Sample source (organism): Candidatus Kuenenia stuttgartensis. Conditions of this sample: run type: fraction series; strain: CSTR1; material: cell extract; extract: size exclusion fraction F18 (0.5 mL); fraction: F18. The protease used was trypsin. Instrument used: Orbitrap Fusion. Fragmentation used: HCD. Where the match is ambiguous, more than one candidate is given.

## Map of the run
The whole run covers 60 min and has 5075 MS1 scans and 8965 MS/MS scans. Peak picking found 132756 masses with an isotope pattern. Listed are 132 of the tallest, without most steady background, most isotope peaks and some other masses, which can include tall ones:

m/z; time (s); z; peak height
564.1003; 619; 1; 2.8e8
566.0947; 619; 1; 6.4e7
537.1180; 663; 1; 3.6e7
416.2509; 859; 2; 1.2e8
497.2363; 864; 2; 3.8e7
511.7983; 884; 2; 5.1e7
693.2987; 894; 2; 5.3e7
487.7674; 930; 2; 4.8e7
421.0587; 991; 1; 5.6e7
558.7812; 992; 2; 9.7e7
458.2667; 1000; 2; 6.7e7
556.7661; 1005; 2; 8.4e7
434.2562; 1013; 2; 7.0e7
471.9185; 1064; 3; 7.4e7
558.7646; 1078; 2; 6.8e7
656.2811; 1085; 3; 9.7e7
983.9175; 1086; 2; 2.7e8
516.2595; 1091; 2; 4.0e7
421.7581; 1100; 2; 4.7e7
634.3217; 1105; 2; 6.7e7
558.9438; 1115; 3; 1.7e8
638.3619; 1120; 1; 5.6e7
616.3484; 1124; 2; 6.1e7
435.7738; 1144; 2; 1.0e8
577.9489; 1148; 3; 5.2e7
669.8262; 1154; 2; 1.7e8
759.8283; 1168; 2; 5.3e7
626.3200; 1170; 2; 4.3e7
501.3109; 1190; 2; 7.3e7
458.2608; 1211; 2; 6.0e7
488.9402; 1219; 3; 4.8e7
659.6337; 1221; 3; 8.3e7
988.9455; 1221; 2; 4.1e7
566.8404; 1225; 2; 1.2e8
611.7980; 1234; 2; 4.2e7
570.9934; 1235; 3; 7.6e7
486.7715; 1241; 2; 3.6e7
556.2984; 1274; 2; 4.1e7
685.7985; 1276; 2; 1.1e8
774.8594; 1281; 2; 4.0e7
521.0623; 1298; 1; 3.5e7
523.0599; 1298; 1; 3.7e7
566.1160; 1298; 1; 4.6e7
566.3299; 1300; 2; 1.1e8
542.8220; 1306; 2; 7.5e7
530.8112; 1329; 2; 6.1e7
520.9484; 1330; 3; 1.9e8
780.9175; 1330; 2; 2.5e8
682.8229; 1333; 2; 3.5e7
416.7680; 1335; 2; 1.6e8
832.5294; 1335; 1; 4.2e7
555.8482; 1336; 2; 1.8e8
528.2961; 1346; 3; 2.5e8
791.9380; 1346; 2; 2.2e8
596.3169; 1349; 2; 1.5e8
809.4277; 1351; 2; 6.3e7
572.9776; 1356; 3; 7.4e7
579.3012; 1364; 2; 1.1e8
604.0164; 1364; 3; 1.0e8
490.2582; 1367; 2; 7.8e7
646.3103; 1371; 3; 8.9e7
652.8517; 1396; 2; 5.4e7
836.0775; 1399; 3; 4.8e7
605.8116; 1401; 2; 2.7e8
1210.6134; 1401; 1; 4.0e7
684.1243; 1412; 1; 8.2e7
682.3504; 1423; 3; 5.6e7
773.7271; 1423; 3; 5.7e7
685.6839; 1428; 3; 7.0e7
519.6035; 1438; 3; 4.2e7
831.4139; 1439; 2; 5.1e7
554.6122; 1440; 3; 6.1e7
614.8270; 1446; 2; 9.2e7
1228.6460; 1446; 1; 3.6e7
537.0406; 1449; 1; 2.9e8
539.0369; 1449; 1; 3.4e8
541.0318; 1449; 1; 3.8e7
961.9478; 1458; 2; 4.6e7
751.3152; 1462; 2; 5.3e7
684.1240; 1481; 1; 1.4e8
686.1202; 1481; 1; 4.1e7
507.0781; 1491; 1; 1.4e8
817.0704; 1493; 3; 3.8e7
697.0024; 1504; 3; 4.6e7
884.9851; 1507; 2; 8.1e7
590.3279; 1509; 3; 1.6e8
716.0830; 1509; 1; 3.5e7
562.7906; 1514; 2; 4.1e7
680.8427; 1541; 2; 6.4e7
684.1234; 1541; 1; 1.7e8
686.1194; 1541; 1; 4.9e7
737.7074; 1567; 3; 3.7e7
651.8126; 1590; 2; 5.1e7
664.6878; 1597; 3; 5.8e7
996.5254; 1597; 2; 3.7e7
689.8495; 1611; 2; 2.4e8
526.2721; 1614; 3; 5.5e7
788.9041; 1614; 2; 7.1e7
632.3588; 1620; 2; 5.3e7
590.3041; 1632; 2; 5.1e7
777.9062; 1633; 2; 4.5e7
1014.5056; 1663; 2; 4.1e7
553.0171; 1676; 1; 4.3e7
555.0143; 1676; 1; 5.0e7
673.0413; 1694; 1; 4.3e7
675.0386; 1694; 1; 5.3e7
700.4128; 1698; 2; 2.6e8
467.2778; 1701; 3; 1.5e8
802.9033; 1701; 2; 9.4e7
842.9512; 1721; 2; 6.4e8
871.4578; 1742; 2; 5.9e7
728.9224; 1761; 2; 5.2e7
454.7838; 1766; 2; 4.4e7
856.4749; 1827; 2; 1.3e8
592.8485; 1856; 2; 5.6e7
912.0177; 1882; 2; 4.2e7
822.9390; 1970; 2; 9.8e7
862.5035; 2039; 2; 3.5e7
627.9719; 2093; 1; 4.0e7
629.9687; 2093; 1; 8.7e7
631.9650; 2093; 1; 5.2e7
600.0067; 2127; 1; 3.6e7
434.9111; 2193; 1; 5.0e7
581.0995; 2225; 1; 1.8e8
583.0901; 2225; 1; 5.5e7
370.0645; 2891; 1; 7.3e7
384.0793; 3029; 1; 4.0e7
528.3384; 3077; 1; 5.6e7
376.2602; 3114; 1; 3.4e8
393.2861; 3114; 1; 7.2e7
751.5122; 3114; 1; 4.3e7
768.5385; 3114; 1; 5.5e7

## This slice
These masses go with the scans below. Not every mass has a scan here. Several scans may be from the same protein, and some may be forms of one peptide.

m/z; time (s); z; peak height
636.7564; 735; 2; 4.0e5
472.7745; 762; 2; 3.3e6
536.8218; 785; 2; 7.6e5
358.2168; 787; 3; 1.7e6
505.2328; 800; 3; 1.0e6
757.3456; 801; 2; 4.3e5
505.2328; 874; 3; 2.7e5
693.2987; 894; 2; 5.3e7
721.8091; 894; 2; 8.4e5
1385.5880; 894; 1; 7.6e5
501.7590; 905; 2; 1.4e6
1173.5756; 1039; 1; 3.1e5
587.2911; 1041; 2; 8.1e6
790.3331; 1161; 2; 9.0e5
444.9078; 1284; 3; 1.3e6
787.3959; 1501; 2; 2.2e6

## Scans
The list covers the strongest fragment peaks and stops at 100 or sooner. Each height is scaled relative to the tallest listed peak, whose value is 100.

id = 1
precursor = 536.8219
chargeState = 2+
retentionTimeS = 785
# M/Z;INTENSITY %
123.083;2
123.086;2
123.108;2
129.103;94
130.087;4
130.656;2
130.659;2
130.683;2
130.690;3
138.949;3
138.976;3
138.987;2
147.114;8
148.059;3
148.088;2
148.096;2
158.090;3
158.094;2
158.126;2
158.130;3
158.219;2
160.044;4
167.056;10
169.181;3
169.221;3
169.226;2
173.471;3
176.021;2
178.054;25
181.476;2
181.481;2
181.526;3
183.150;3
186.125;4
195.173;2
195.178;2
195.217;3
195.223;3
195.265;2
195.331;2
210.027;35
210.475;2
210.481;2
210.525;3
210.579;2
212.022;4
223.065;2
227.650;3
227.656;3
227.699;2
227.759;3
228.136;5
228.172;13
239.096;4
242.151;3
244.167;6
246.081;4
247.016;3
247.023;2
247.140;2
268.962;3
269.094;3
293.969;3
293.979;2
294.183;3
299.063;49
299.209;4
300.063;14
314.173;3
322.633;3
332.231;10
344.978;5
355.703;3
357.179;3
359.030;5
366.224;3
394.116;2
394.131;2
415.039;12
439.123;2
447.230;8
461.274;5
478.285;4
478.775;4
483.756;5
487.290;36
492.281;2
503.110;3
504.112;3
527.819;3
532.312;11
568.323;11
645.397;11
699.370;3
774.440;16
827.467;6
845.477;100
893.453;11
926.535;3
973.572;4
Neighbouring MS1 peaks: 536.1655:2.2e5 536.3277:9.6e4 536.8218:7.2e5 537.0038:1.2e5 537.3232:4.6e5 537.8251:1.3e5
First choice: VKAEIAEGKK (confidence 99%)
Source protein: peptidylprolyl isomerase (surA, Q1PW67, Kuenenia stuttgartiensis)
Assignments: 845.477 y8, 129.103 y1-H2O, 487.290 y9^2+, 774.440 y7, 228.172 b2, 645.397 y6, 532.312 y5, 332.231 y3, 147.114 y1, 827.467 y8-H2O, 461.274 y4, 973.572 y9, 299.209 b3, 478.775 y9-NH3^2+, 478.285 y9-H2O^2+, 130.087 y1-NH3, 314.173 internal AEI, 527.819 precursor-H2O^2+, 926.535 b9

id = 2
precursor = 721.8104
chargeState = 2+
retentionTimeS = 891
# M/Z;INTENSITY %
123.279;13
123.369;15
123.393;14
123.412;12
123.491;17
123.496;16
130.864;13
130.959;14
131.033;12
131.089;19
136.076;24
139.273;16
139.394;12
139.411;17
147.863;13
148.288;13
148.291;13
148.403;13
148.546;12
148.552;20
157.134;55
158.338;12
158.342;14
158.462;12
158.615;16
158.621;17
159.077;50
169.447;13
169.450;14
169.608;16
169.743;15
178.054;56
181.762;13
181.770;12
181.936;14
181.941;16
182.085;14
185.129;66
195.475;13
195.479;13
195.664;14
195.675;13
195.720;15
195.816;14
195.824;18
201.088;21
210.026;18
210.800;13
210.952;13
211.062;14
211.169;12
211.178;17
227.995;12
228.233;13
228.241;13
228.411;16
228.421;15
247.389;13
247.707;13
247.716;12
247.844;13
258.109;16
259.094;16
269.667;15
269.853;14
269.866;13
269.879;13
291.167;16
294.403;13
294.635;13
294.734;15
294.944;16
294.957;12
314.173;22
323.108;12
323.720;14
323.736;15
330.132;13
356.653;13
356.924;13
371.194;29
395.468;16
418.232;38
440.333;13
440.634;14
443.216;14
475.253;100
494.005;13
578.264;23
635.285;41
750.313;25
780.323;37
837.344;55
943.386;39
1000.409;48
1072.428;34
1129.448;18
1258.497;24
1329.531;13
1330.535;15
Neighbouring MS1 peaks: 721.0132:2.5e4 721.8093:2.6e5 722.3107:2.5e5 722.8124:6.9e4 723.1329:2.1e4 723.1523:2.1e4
First choice: LAEEYSDC[+57.0215]PSSK[+57.0215] (confidence 40%) / LAEEYSD[+57.0215]C[+57.0215]PSSK (confidence 20%)
Source protein: peptidylprolyl isomerase (surA, Q1PW67, Kuenenia stuttgartiensis), if the peptide is right
Assignments, taking the likeliest candidate: 475.253 y4, 185.129 b2, 157.134 a2, 837.344 y7, 1000.409 y8, 635.285 y5, 750.313 y6, 1258.497 y10, 136.076 imm(Y), 314.173 b3, 1129.448 y9, 291.167 y2, 1330.535 y11 13C, 443.216 b4, 330.132 internal AEE, 1329.531 y11

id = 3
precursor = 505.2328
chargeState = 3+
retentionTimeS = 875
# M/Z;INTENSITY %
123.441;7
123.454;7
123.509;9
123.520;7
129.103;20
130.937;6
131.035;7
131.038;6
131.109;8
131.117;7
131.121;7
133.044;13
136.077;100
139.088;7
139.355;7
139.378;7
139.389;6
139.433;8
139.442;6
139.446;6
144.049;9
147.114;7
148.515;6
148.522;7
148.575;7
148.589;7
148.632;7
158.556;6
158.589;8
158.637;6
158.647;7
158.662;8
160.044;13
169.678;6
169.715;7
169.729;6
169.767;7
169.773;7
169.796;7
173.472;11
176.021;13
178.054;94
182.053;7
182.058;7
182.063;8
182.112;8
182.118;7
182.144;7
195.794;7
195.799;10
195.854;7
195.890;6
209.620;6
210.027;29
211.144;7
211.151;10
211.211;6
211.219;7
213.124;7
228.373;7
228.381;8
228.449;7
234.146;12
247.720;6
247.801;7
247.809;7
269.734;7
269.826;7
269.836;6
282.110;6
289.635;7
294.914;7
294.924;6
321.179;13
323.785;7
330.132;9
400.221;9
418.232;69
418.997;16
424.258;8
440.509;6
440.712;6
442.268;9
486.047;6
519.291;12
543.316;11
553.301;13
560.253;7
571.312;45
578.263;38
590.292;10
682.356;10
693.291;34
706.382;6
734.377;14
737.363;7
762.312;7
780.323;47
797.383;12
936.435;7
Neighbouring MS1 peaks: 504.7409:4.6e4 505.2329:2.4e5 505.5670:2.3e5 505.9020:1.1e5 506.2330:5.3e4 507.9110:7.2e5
First choice: KLAEEYSDC[+57.0215]PSSK (confidence 99%)
Source protein: peptidylprolyl isomerase (surA, Q1PW67, Kuenenia stuttgartiensis)
Assignments: 136.077 imm(Y), 418.232 y4, 780.323 y7, 571.312 b5, 578.263 y5, 693.291 y6, 129.103 y1-H2O, 734.377 b6, 321.179 y3, 133.044 imm(C(cam)), 553.301 b5-H2O, 234.146 y2, 543.316 a5, 330.132 internal AEE, 400.221 y4-H2O, 442.268 b4, 424.258 b4-H2O, 762.312 y7-H2O, 289.635 y5^2+, 213.124 b4-NH3^2+, 560.253 y5-H2O, 147.114 y1, 936.435 b8, 209.620 y4^2+, 706.382 a6

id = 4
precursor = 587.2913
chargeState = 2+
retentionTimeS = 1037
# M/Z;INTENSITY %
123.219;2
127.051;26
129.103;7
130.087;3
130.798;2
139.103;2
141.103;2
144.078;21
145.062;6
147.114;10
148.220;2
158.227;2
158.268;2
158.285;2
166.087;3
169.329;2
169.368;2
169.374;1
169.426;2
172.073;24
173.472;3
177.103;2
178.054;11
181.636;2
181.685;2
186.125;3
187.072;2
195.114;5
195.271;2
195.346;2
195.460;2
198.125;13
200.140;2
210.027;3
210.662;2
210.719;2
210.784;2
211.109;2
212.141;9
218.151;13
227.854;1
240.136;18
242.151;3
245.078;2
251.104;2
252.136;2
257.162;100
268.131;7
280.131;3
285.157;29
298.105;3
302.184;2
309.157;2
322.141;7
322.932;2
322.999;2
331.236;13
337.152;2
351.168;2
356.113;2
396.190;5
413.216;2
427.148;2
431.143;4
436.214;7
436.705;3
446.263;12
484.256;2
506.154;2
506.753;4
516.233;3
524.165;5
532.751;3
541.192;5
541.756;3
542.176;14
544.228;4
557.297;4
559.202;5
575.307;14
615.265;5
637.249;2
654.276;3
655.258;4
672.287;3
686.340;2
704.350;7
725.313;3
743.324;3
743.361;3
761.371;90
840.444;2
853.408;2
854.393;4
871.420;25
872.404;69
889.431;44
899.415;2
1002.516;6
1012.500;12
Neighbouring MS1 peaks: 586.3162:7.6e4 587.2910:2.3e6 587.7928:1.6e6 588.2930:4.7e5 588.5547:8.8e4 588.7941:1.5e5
First choice: [+57.0215]-NLQGEEDLAK (confidence 85%)
Source protein: peptidylprolyl isomerase (surA, Q1PW67, Kuenenia stuttgartiensis)
Assignments: 257.162 a2, 761.371 y7, 872.404 y8-NH3, 889.431 y8, 285.157 b2, 871.420 y8-H2O, 172.073 b1, 144.078 a1, 575.307 y5, 331.236 y3, 218.151 y2, 446.263 y4, 147.114 y1, 129.103 y1-H2O, 704.350 y6, 436.214 y8-H2O^2+, 268.131 b2-NH3, 1002.516 y9, 396.190 b3-NH3, 431.143 internal GEED, 557.297 y5-H2O, 130.087 y1-NH3, 743.361 y7-H2O, 242.151 internal LQ, 436.705 y8-NH3^2+, 187.072 internal GE, 686.340 y6-H2O, 413.216 b3, 200.140 y2-H2O, 245.078 internal ED

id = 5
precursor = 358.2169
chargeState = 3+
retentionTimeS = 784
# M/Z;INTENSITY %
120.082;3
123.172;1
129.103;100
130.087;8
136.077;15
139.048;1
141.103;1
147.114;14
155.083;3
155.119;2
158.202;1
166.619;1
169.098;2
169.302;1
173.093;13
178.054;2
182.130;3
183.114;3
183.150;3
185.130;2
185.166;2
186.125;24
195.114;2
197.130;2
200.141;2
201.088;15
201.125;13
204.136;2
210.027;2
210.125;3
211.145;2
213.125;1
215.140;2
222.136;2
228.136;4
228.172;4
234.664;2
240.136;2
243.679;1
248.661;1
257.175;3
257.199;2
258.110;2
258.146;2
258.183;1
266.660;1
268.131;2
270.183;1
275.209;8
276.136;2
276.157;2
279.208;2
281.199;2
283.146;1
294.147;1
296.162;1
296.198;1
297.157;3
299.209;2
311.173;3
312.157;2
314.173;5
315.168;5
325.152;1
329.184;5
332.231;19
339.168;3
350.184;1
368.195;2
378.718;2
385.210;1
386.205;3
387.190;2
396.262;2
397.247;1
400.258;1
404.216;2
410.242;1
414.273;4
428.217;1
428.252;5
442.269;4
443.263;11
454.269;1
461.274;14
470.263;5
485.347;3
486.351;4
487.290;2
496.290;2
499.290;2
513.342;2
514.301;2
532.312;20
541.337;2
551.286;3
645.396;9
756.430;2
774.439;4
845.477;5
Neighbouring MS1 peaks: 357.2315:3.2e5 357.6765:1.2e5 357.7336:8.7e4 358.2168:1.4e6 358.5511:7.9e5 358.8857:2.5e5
Same neutral mass as scan 1, in a different charge state and at about the same time. Shared peaks include scan 1's y1, y3, y4, y5, y6, y7, y8 and y9^2+.
First choice: VKAEIAEGKK (confidence 99%)
Source protein: peptidylprolyl isomerase (surA, Q1PW67, Kuenenia stuttgartiensis)
Assignments: 129.103 y1-H2O, 532.312 y5, 332.231 y3, 461.274 y4, 147.114 y1, 443.263 y4-H2O, 645.396 y6, 130.087 y1-NH3, 275.209 y2, 428.252 b4, 315.168 internal EGK, 329.184 internal KAE, 845.477 y8, 314.173 internal AEI, 774.439 y7, 228.172 b2, 442.269 internal KAEI, 386.205 internal AEGK, 297.157 internal EGK-H2O, 311.173 internal KAE-H2O, 541.337 b5, 222.136 y4-H2O^2+, 257.199 y2-H2O, 299.209 b3, 258.146 y5-NH3^2+, 258.110 internal AEG, 211.145 b2-NH3, 378.718 y7-H2O^2+, 513.342 a5, 756.430 y7-H2O, 281.199 b3-H2O, 514.301 y5-H2O, 487.290 y9^2+, 141.103 b3-H2O^2+, 296.162 internal AEI-H2O, 266.660 y5^2+, 400.258 a4, 410.242 b4-H2O, 385.210 internal AEIA, 258.183 y2-NH3, 166.619 y3^2+

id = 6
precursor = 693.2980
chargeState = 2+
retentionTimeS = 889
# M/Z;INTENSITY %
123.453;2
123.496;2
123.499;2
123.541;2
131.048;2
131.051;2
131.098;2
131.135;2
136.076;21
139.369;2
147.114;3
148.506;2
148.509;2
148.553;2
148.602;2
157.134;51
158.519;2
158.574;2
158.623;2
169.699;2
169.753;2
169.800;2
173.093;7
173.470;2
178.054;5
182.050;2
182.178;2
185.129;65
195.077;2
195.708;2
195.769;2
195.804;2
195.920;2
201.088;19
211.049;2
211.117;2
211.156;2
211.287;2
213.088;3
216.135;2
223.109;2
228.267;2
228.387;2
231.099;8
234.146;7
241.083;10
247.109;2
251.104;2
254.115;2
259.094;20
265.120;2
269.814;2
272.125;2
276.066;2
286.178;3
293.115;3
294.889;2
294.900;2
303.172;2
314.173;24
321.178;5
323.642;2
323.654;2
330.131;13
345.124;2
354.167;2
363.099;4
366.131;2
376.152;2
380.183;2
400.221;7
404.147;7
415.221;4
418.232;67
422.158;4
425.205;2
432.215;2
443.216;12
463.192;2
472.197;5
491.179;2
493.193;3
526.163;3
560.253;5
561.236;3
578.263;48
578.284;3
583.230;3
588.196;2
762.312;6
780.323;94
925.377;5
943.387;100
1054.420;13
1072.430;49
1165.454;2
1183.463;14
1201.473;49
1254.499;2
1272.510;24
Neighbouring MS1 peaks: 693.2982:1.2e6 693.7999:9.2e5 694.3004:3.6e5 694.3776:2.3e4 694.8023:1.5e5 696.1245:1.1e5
Relative to scan 3, this peptide measures about 128.10 Da lighter. The peaks in common include that scan's y1, y2, y3, y4, y5 and y7. Moved by the same mass: scan 3's b4 to 314.173 (b3 here), b5 to 443.216 (b4 here).
First choice: LAEEYSDC[+57.0215]PSSK (confidence 99%)
Source protein: peptidylprolyl isomerase (surA, Q1PW67, Kuenenia stuttgartiensis)
Assignments: 943.387 y8, 780.323 y7, 418.232 y4, 185.129 b2, 157.134 a2, 1072.430 y9, 1201.473 y10, 578.263 y5, 1272.510 y11, 314.173 b3, 136.076 imm(Y), 259.094 internal EE, 201.088 internal AE, 1183.463 y10-H2O, 330.131 internal AEE, 1054.420 y9-H2O, 443.216 b4, 241.083 internal EE-H2O, 231.099 internal EE-CO, 234.146 y2, 400.221 y4-H2O, 404.147 internal EEY-H2O, 173.093 internal AE-CO, 762.312 y7-H2O, 321.178 y3, 472.197 y8^2+, 560.253 y5-H2O, 925.377 y8-H2O, 415.221 a4, 363.099 internal SDC[+57.0215], 422.158 internal EEY, 561.236 y5-NH3, 147.114 y1, 286.178 a3, 526.163 internal YSDC[+57.0215], 493.193 internal AEEY, 293.115 internal EY, 265.120 internal EY-CO, 223.109 internal YS-CO, 1254.499 y11-H2O, 425.205 b4-H2O, 251.104 internal YS, 272.125 internal PSS, 366.131 internal YSD, 345.124 internal C[+57.0215]PS, 276.066 internal DC[+57.0215], 463.192 y8-H2O^2+, 216.135 y2-H2O, 254.115 internal PSS-H2O

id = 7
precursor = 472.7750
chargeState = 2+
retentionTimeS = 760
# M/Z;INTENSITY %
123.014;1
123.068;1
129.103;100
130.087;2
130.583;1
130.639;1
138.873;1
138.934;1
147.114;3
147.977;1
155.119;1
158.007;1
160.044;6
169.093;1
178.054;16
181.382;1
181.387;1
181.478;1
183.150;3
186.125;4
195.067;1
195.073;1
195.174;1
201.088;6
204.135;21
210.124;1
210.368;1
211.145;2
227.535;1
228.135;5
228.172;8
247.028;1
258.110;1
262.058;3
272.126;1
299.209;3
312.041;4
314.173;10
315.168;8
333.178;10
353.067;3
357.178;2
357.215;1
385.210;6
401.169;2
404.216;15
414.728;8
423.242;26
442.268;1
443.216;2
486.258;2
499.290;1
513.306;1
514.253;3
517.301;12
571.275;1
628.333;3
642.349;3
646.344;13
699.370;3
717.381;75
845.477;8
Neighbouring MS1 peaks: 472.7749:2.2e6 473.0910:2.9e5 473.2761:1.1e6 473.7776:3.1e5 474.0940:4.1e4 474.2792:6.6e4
Against scan 5, the neutral mass is about 128.09 Da lighter. Recurring here: that scan's b2, b3 and y1. Moved by the same mass: that scan's y3 to 204.135 (y2 here), y4 to 333.178 (y3 here), y5 to 404.216 (y4 here), y6 to 517.301 (y5 here), y7 to 646.344 (y6 here).
First choice: VKAEIAEGK (confidence 99%)
Source protein: peptidylprolyl isomerase (surA, Q1PW67, Kuenenia stuttgartiensis)
Assignments: 129.103 y1-H2O, 717.381 y7, 423.242 y8^2+, 204.135 y2, 404.216 y4, 646.344 y6, 517.301 y5, 314.173 internal AEI, 333.178 y3, 845.477 y8, 414.728 y8-NH3^2+, 315.168 y3-H2O, 228.172 b2, 201.088 internal AE, 385.210 internal AEIA, 186.125 y2-H2O, 147.114 y1, 699.370 y7-H2O, 628.333 y6-H2O, 299.209 b3, 130.087 y1-NH3, 211.145 b2-NH3, 443.216 internal EIAE, 442.268 internal KAEI, 499.290 y5-H2O, 258.110 internal AEG

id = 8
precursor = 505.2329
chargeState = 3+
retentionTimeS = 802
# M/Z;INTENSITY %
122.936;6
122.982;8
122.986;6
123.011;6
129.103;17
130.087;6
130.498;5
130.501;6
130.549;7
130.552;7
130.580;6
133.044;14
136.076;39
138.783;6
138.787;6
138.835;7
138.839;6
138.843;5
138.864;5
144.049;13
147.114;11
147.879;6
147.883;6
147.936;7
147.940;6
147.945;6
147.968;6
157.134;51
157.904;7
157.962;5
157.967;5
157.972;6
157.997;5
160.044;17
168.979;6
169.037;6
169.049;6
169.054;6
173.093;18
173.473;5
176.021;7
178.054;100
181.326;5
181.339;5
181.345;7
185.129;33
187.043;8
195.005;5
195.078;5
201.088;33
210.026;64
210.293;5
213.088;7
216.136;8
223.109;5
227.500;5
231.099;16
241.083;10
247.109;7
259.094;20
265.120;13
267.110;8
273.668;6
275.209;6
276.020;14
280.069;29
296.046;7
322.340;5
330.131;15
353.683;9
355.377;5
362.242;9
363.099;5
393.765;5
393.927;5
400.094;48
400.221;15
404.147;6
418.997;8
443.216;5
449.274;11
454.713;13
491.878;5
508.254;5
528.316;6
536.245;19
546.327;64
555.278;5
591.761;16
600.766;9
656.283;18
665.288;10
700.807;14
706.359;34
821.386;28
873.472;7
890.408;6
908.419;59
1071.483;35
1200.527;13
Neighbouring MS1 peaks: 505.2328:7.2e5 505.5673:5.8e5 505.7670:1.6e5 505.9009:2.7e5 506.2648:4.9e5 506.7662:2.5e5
Compared with scan 6, the neutral mass is about 128.10 Da heavier. Recurring here: that scan's b2, b4 and y1. Shifted by that mass: that scan's y2 to 362.242 (y3 here), y3 to 449.274 (y4 here), y4 to 546.327 (y5 here), y5 to 706.359 (y6 here), y7 to 908.419 (y8 here).
First choice: LAEEYSDC[+57.0215]PSSKK (confidence 99%)
Source protein: peptidylprolyl isomerase (surA, Q1PW67, Kuenenia stuttgartiensis)
Assignments: 546.327 y5, 908.419 y8, 157.134 a2, 136.076 imm(Y), 1071.483 y9, 706.359 y6, 201.088 internal AE, 185.129 b2, 821.386 y7, 259.094 internal EE, 536.245 y9^2+, 173.093 internal AE-CO, 656.283 y11-H2O^2+, 129.103 y1-H2O, 591.761 y10-H2O^2+, 231.099 internal EE-CO, 330.131 internal AEE, 400.221 internal PSSK, 133.044 imm(C(cam)), 700.807 y12^2+, 454.713 y8^2+, 1200.527 y10, 449.274 y4, 147.114 y1, 241.083 internal EE-H2O, 665.288 y11^2+, 353.683 y6^2+, 600.766 y10^2+, 362.242 y3, 216.136 y4-H2O^2+, 130.087 y1-NH3, 273.668 y5^2+, 890.408 y8-H2O, 275.209 y2, 528.316 y5-H2O, 443.216 b4, 363.099 internal SDC[+57.0215]

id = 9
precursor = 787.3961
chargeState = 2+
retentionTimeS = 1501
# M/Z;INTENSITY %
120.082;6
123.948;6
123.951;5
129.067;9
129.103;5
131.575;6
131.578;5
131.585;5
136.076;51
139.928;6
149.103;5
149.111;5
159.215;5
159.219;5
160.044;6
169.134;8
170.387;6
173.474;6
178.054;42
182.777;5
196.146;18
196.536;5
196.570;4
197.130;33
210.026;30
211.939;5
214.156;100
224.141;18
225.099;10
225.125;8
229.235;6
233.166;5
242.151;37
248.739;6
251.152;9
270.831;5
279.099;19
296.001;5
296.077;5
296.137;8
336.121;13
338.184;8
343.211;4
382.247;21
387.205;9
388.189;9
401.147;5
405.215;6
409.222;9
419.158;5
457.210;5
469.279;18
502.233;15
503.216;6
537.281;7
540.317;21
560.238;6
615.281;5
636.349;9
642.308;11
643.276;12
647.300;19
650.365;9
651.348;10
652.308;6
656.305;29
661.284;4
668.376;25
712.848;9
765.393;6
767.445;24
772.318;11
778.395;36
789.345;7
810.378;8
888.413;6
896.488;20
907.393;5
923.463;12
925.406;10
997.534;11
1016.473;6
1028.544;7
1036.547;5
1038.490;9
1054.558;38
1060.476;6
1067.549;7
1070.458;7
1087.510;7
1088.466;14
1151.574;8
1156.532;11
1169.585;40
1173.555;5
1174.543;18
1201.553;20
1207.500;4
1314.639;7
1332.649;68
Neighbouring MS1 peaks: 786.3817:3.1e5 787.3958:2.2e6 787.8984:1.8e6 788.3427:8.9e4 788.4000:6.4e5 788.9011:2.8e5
First choice: QIYDGTEVQASHIL (confidence 99%)
Source protein: peptidylprolyl isomerase (surA, Q1PW67, Kuenenia stuttgartiensis)
Assignments: 214.156 a2, 1332.649 y12, 136.076 imm(Y), 1169.585 y11, 1054.558 y10, 242.151 b2, 778.395 precursor-H2O^2+, 656.305 b12-H2O^2+, 668.376 y6, 767.445 y7, 382.247 y3, 540.317 y5, 896.488 y8, 279.099 internal YD, 469.279 y4, 224.141 b2-H2O, 1174.543 b11-H2O, 502.233 b4-H2O, 336.121 internal YDG, 997.534 y9, 651.348 y6-NH3, 225.099 internal SH, 251.152 internal HI, 712.848 b13-H2O^2+, 387.205 b3-H2O, 388.189 b3-NH3, 409.222 internal ASHI, 650.365 y6-H2O, 296.137 internal ASH, 338.184 internal SHI, 1151.574 y11-H2O, 225.125 b2-NH3, 1314.639 y12-H2O, 789.345 b7-H2O, 1087.510 b10-H2O, 888.413 b8-H2O, 503.216 b4-NH3, 1016.473 b9-H2O, 405.215 b3, 560.238 b5-NH3, 1036.547 y10-H2O, 661.284 b6-NH3

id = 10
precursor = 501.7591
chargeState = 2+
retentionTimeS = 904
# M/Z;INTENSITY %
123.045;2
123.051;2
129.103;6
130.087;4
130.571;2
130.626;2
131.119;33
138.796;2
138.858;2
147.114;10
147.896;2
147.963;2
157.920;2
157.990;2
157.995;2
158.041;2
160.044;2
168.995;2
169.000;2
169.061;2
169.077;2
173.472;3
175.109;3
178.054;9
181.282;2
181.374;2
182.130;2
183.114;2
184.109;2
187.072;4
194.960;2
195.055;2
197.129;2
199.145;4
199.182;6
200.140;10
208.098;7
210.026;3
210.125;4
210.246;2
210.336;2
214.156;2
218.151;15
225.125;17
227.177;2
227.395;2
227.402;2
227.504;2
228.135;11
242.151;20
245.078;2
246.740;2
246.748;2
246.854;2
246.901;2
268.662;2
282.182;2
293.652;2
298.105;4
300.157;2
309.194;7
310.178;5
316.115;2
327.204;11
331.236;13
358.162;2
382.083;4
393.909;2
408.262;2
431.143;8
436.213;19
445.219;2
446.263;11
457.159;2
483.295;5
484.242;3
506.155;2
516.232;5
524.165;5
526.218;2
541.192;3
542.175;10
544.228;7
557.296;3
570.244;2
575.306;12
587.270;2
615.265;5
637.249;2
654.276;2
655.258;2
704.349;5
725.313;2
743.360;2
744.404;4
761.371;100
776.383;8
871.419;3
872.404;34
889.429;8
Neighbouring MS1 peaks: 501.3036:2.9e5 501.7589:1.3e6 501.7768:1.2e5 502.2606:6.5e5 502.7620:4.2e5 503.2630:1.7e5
Relative to scan 4, the neutral mass is about 171.06 Da lighter. Shared peaks include that scan's y1, y2, y3, y4, y5, y6, y7 and y8. Moved by the same mass: scan 4's b3 to 242.151 (b2 here).
First choice: LQGEEDLAK (confidence 99%)
Source protein: peptidylprolyl isomerase (surA, Q1PW67, Kuenenia stuttgartiensis)
Assignments: 761.371 y7, 872.404 y8-NH3, 242.151 b2, 436.213 y8-H2O^2+, 225.125 b2-NH3, 218.151 y2, 331.236 y3, 575.306 y5, 446.263 y4, 200.140 y2-H2O, 147.114 y1, 431.143 internal GEED, 889.429 y8, 129.103 y1-H2O, 704.349 y6, 187.072 internal GE, 130.087 y1-NH3, 298.105 internal GEE-H2O, 557.296 y5-H2O, 871.419 y8-H2O, 169.061 internal GE-H2O, 655.258 b6-NH3, 316.115 internal GEE, 245.078 internal ED, 214.156 a2, 654.276 b6-H2O, 445.219 y8^2+, 300.157 internal DLA, 743.360 y7-H2O, 358.162 internal EDL

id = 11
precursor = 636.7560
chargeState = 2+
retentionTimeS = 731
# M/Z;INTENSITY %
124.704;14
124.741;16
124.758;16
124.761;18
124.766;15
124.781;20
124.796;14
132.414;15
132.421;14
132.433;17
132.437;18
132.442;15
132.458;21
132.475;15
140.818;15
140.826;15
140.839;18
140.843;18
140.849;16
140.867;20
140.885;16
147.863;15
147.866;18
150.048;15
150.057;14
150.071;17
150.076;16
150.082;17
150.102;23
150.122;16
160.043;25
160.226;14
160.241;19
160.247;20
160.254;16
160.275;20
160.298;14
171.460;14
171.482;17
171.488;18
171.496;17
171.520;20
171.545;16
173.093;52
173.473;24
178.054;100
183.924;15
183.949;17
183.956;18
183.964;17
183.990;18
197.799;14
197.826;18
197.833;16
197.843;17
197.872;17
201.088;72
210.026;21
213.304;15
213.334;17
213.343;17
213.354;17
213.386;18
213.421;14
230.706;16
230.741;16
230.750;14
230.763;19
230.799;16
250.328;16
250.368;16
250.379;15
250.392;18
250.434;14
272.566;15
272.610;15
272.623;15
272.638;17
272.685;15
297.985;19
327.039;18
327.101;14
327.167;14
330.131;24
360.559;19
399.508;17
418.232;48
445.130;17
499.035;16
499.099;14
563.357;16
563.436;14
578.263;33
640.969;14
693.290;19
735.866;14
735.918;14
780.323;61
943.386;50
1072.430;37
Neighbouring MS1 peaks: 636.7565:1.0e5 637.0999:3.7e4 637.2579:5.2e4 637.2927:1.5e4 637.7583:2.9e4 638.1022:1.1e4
Compared with scan 6, the neutral mass is about 113.08 Da lighter. The peaks in common include that scan's y4, y5, y7, y8 and y9. Moved by the same mass: that scan's b3 to 201.088 (b2 here), b4 to 330.131 (b3 here).
First choice: AEEYSDC[+57.0215]PSSK (confidence 99%)
Source protein: peptidylprolyl isomerase (surA, Q1PW67, Kuenenia stuttgartiensis)
Assignments: 201.088 b2, 780.323 y7, 173.093 a2, 943.386 y8, 418.232 y4, 1072.430 y9, 578.263 y5, 330.131 b3, 693.290 y6

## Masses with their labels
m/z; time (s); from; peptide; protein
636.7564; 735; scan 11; AEEYSDC[+57.0215]PSSK; surA
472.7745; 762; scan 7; VKAEIAEGK; surA
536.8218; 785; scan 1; VKAEIAEGKK; surA
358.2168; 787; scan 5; VKAEIAEGKK; surA
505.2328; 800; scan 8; LAEEYSDC[+57.0215]PSSKK; surA
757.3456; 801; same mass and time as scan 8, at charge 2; LAEEYSDC[+57.0215]PSSKK; surA
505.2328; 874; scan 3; KLAEEYSDC[+57.0215]PSSK; surA
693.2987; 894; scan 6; LAEEYSDC[+57.0215]PSSK; surA
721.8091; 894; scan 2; LAEEYSDC[+57.0215]PSSK[+57.0215] (only a guess); surA, if the peptide is right
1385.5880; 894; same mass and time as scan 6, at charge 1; LAEEYSDC[+57.0215]PSSK; surA
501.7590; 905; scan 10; LQGEEDLAK; surA
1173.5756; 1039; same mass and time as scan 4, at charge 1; [+57.0215]-NLQGEEDLAK; surA
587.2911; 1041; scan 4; [+57.0215]-NLQGEEDLAK; surA
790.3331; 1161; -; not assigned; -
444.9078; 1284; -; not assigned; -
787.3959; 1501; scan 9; QIYDGTEVQASHIL; surA

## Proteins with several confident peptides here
- Scans 1, 3, 4, 5, 6, 7, 8, 9, 10 and 11: 9 peptides of peptidylprolyl isomerase (surA, Q1PW67, Kuenenia stuttgartiensis). These scans cover residues 185-198, 203-212, 220-229 and 233-246 of its 333 residues. Scan 2 may belong here too.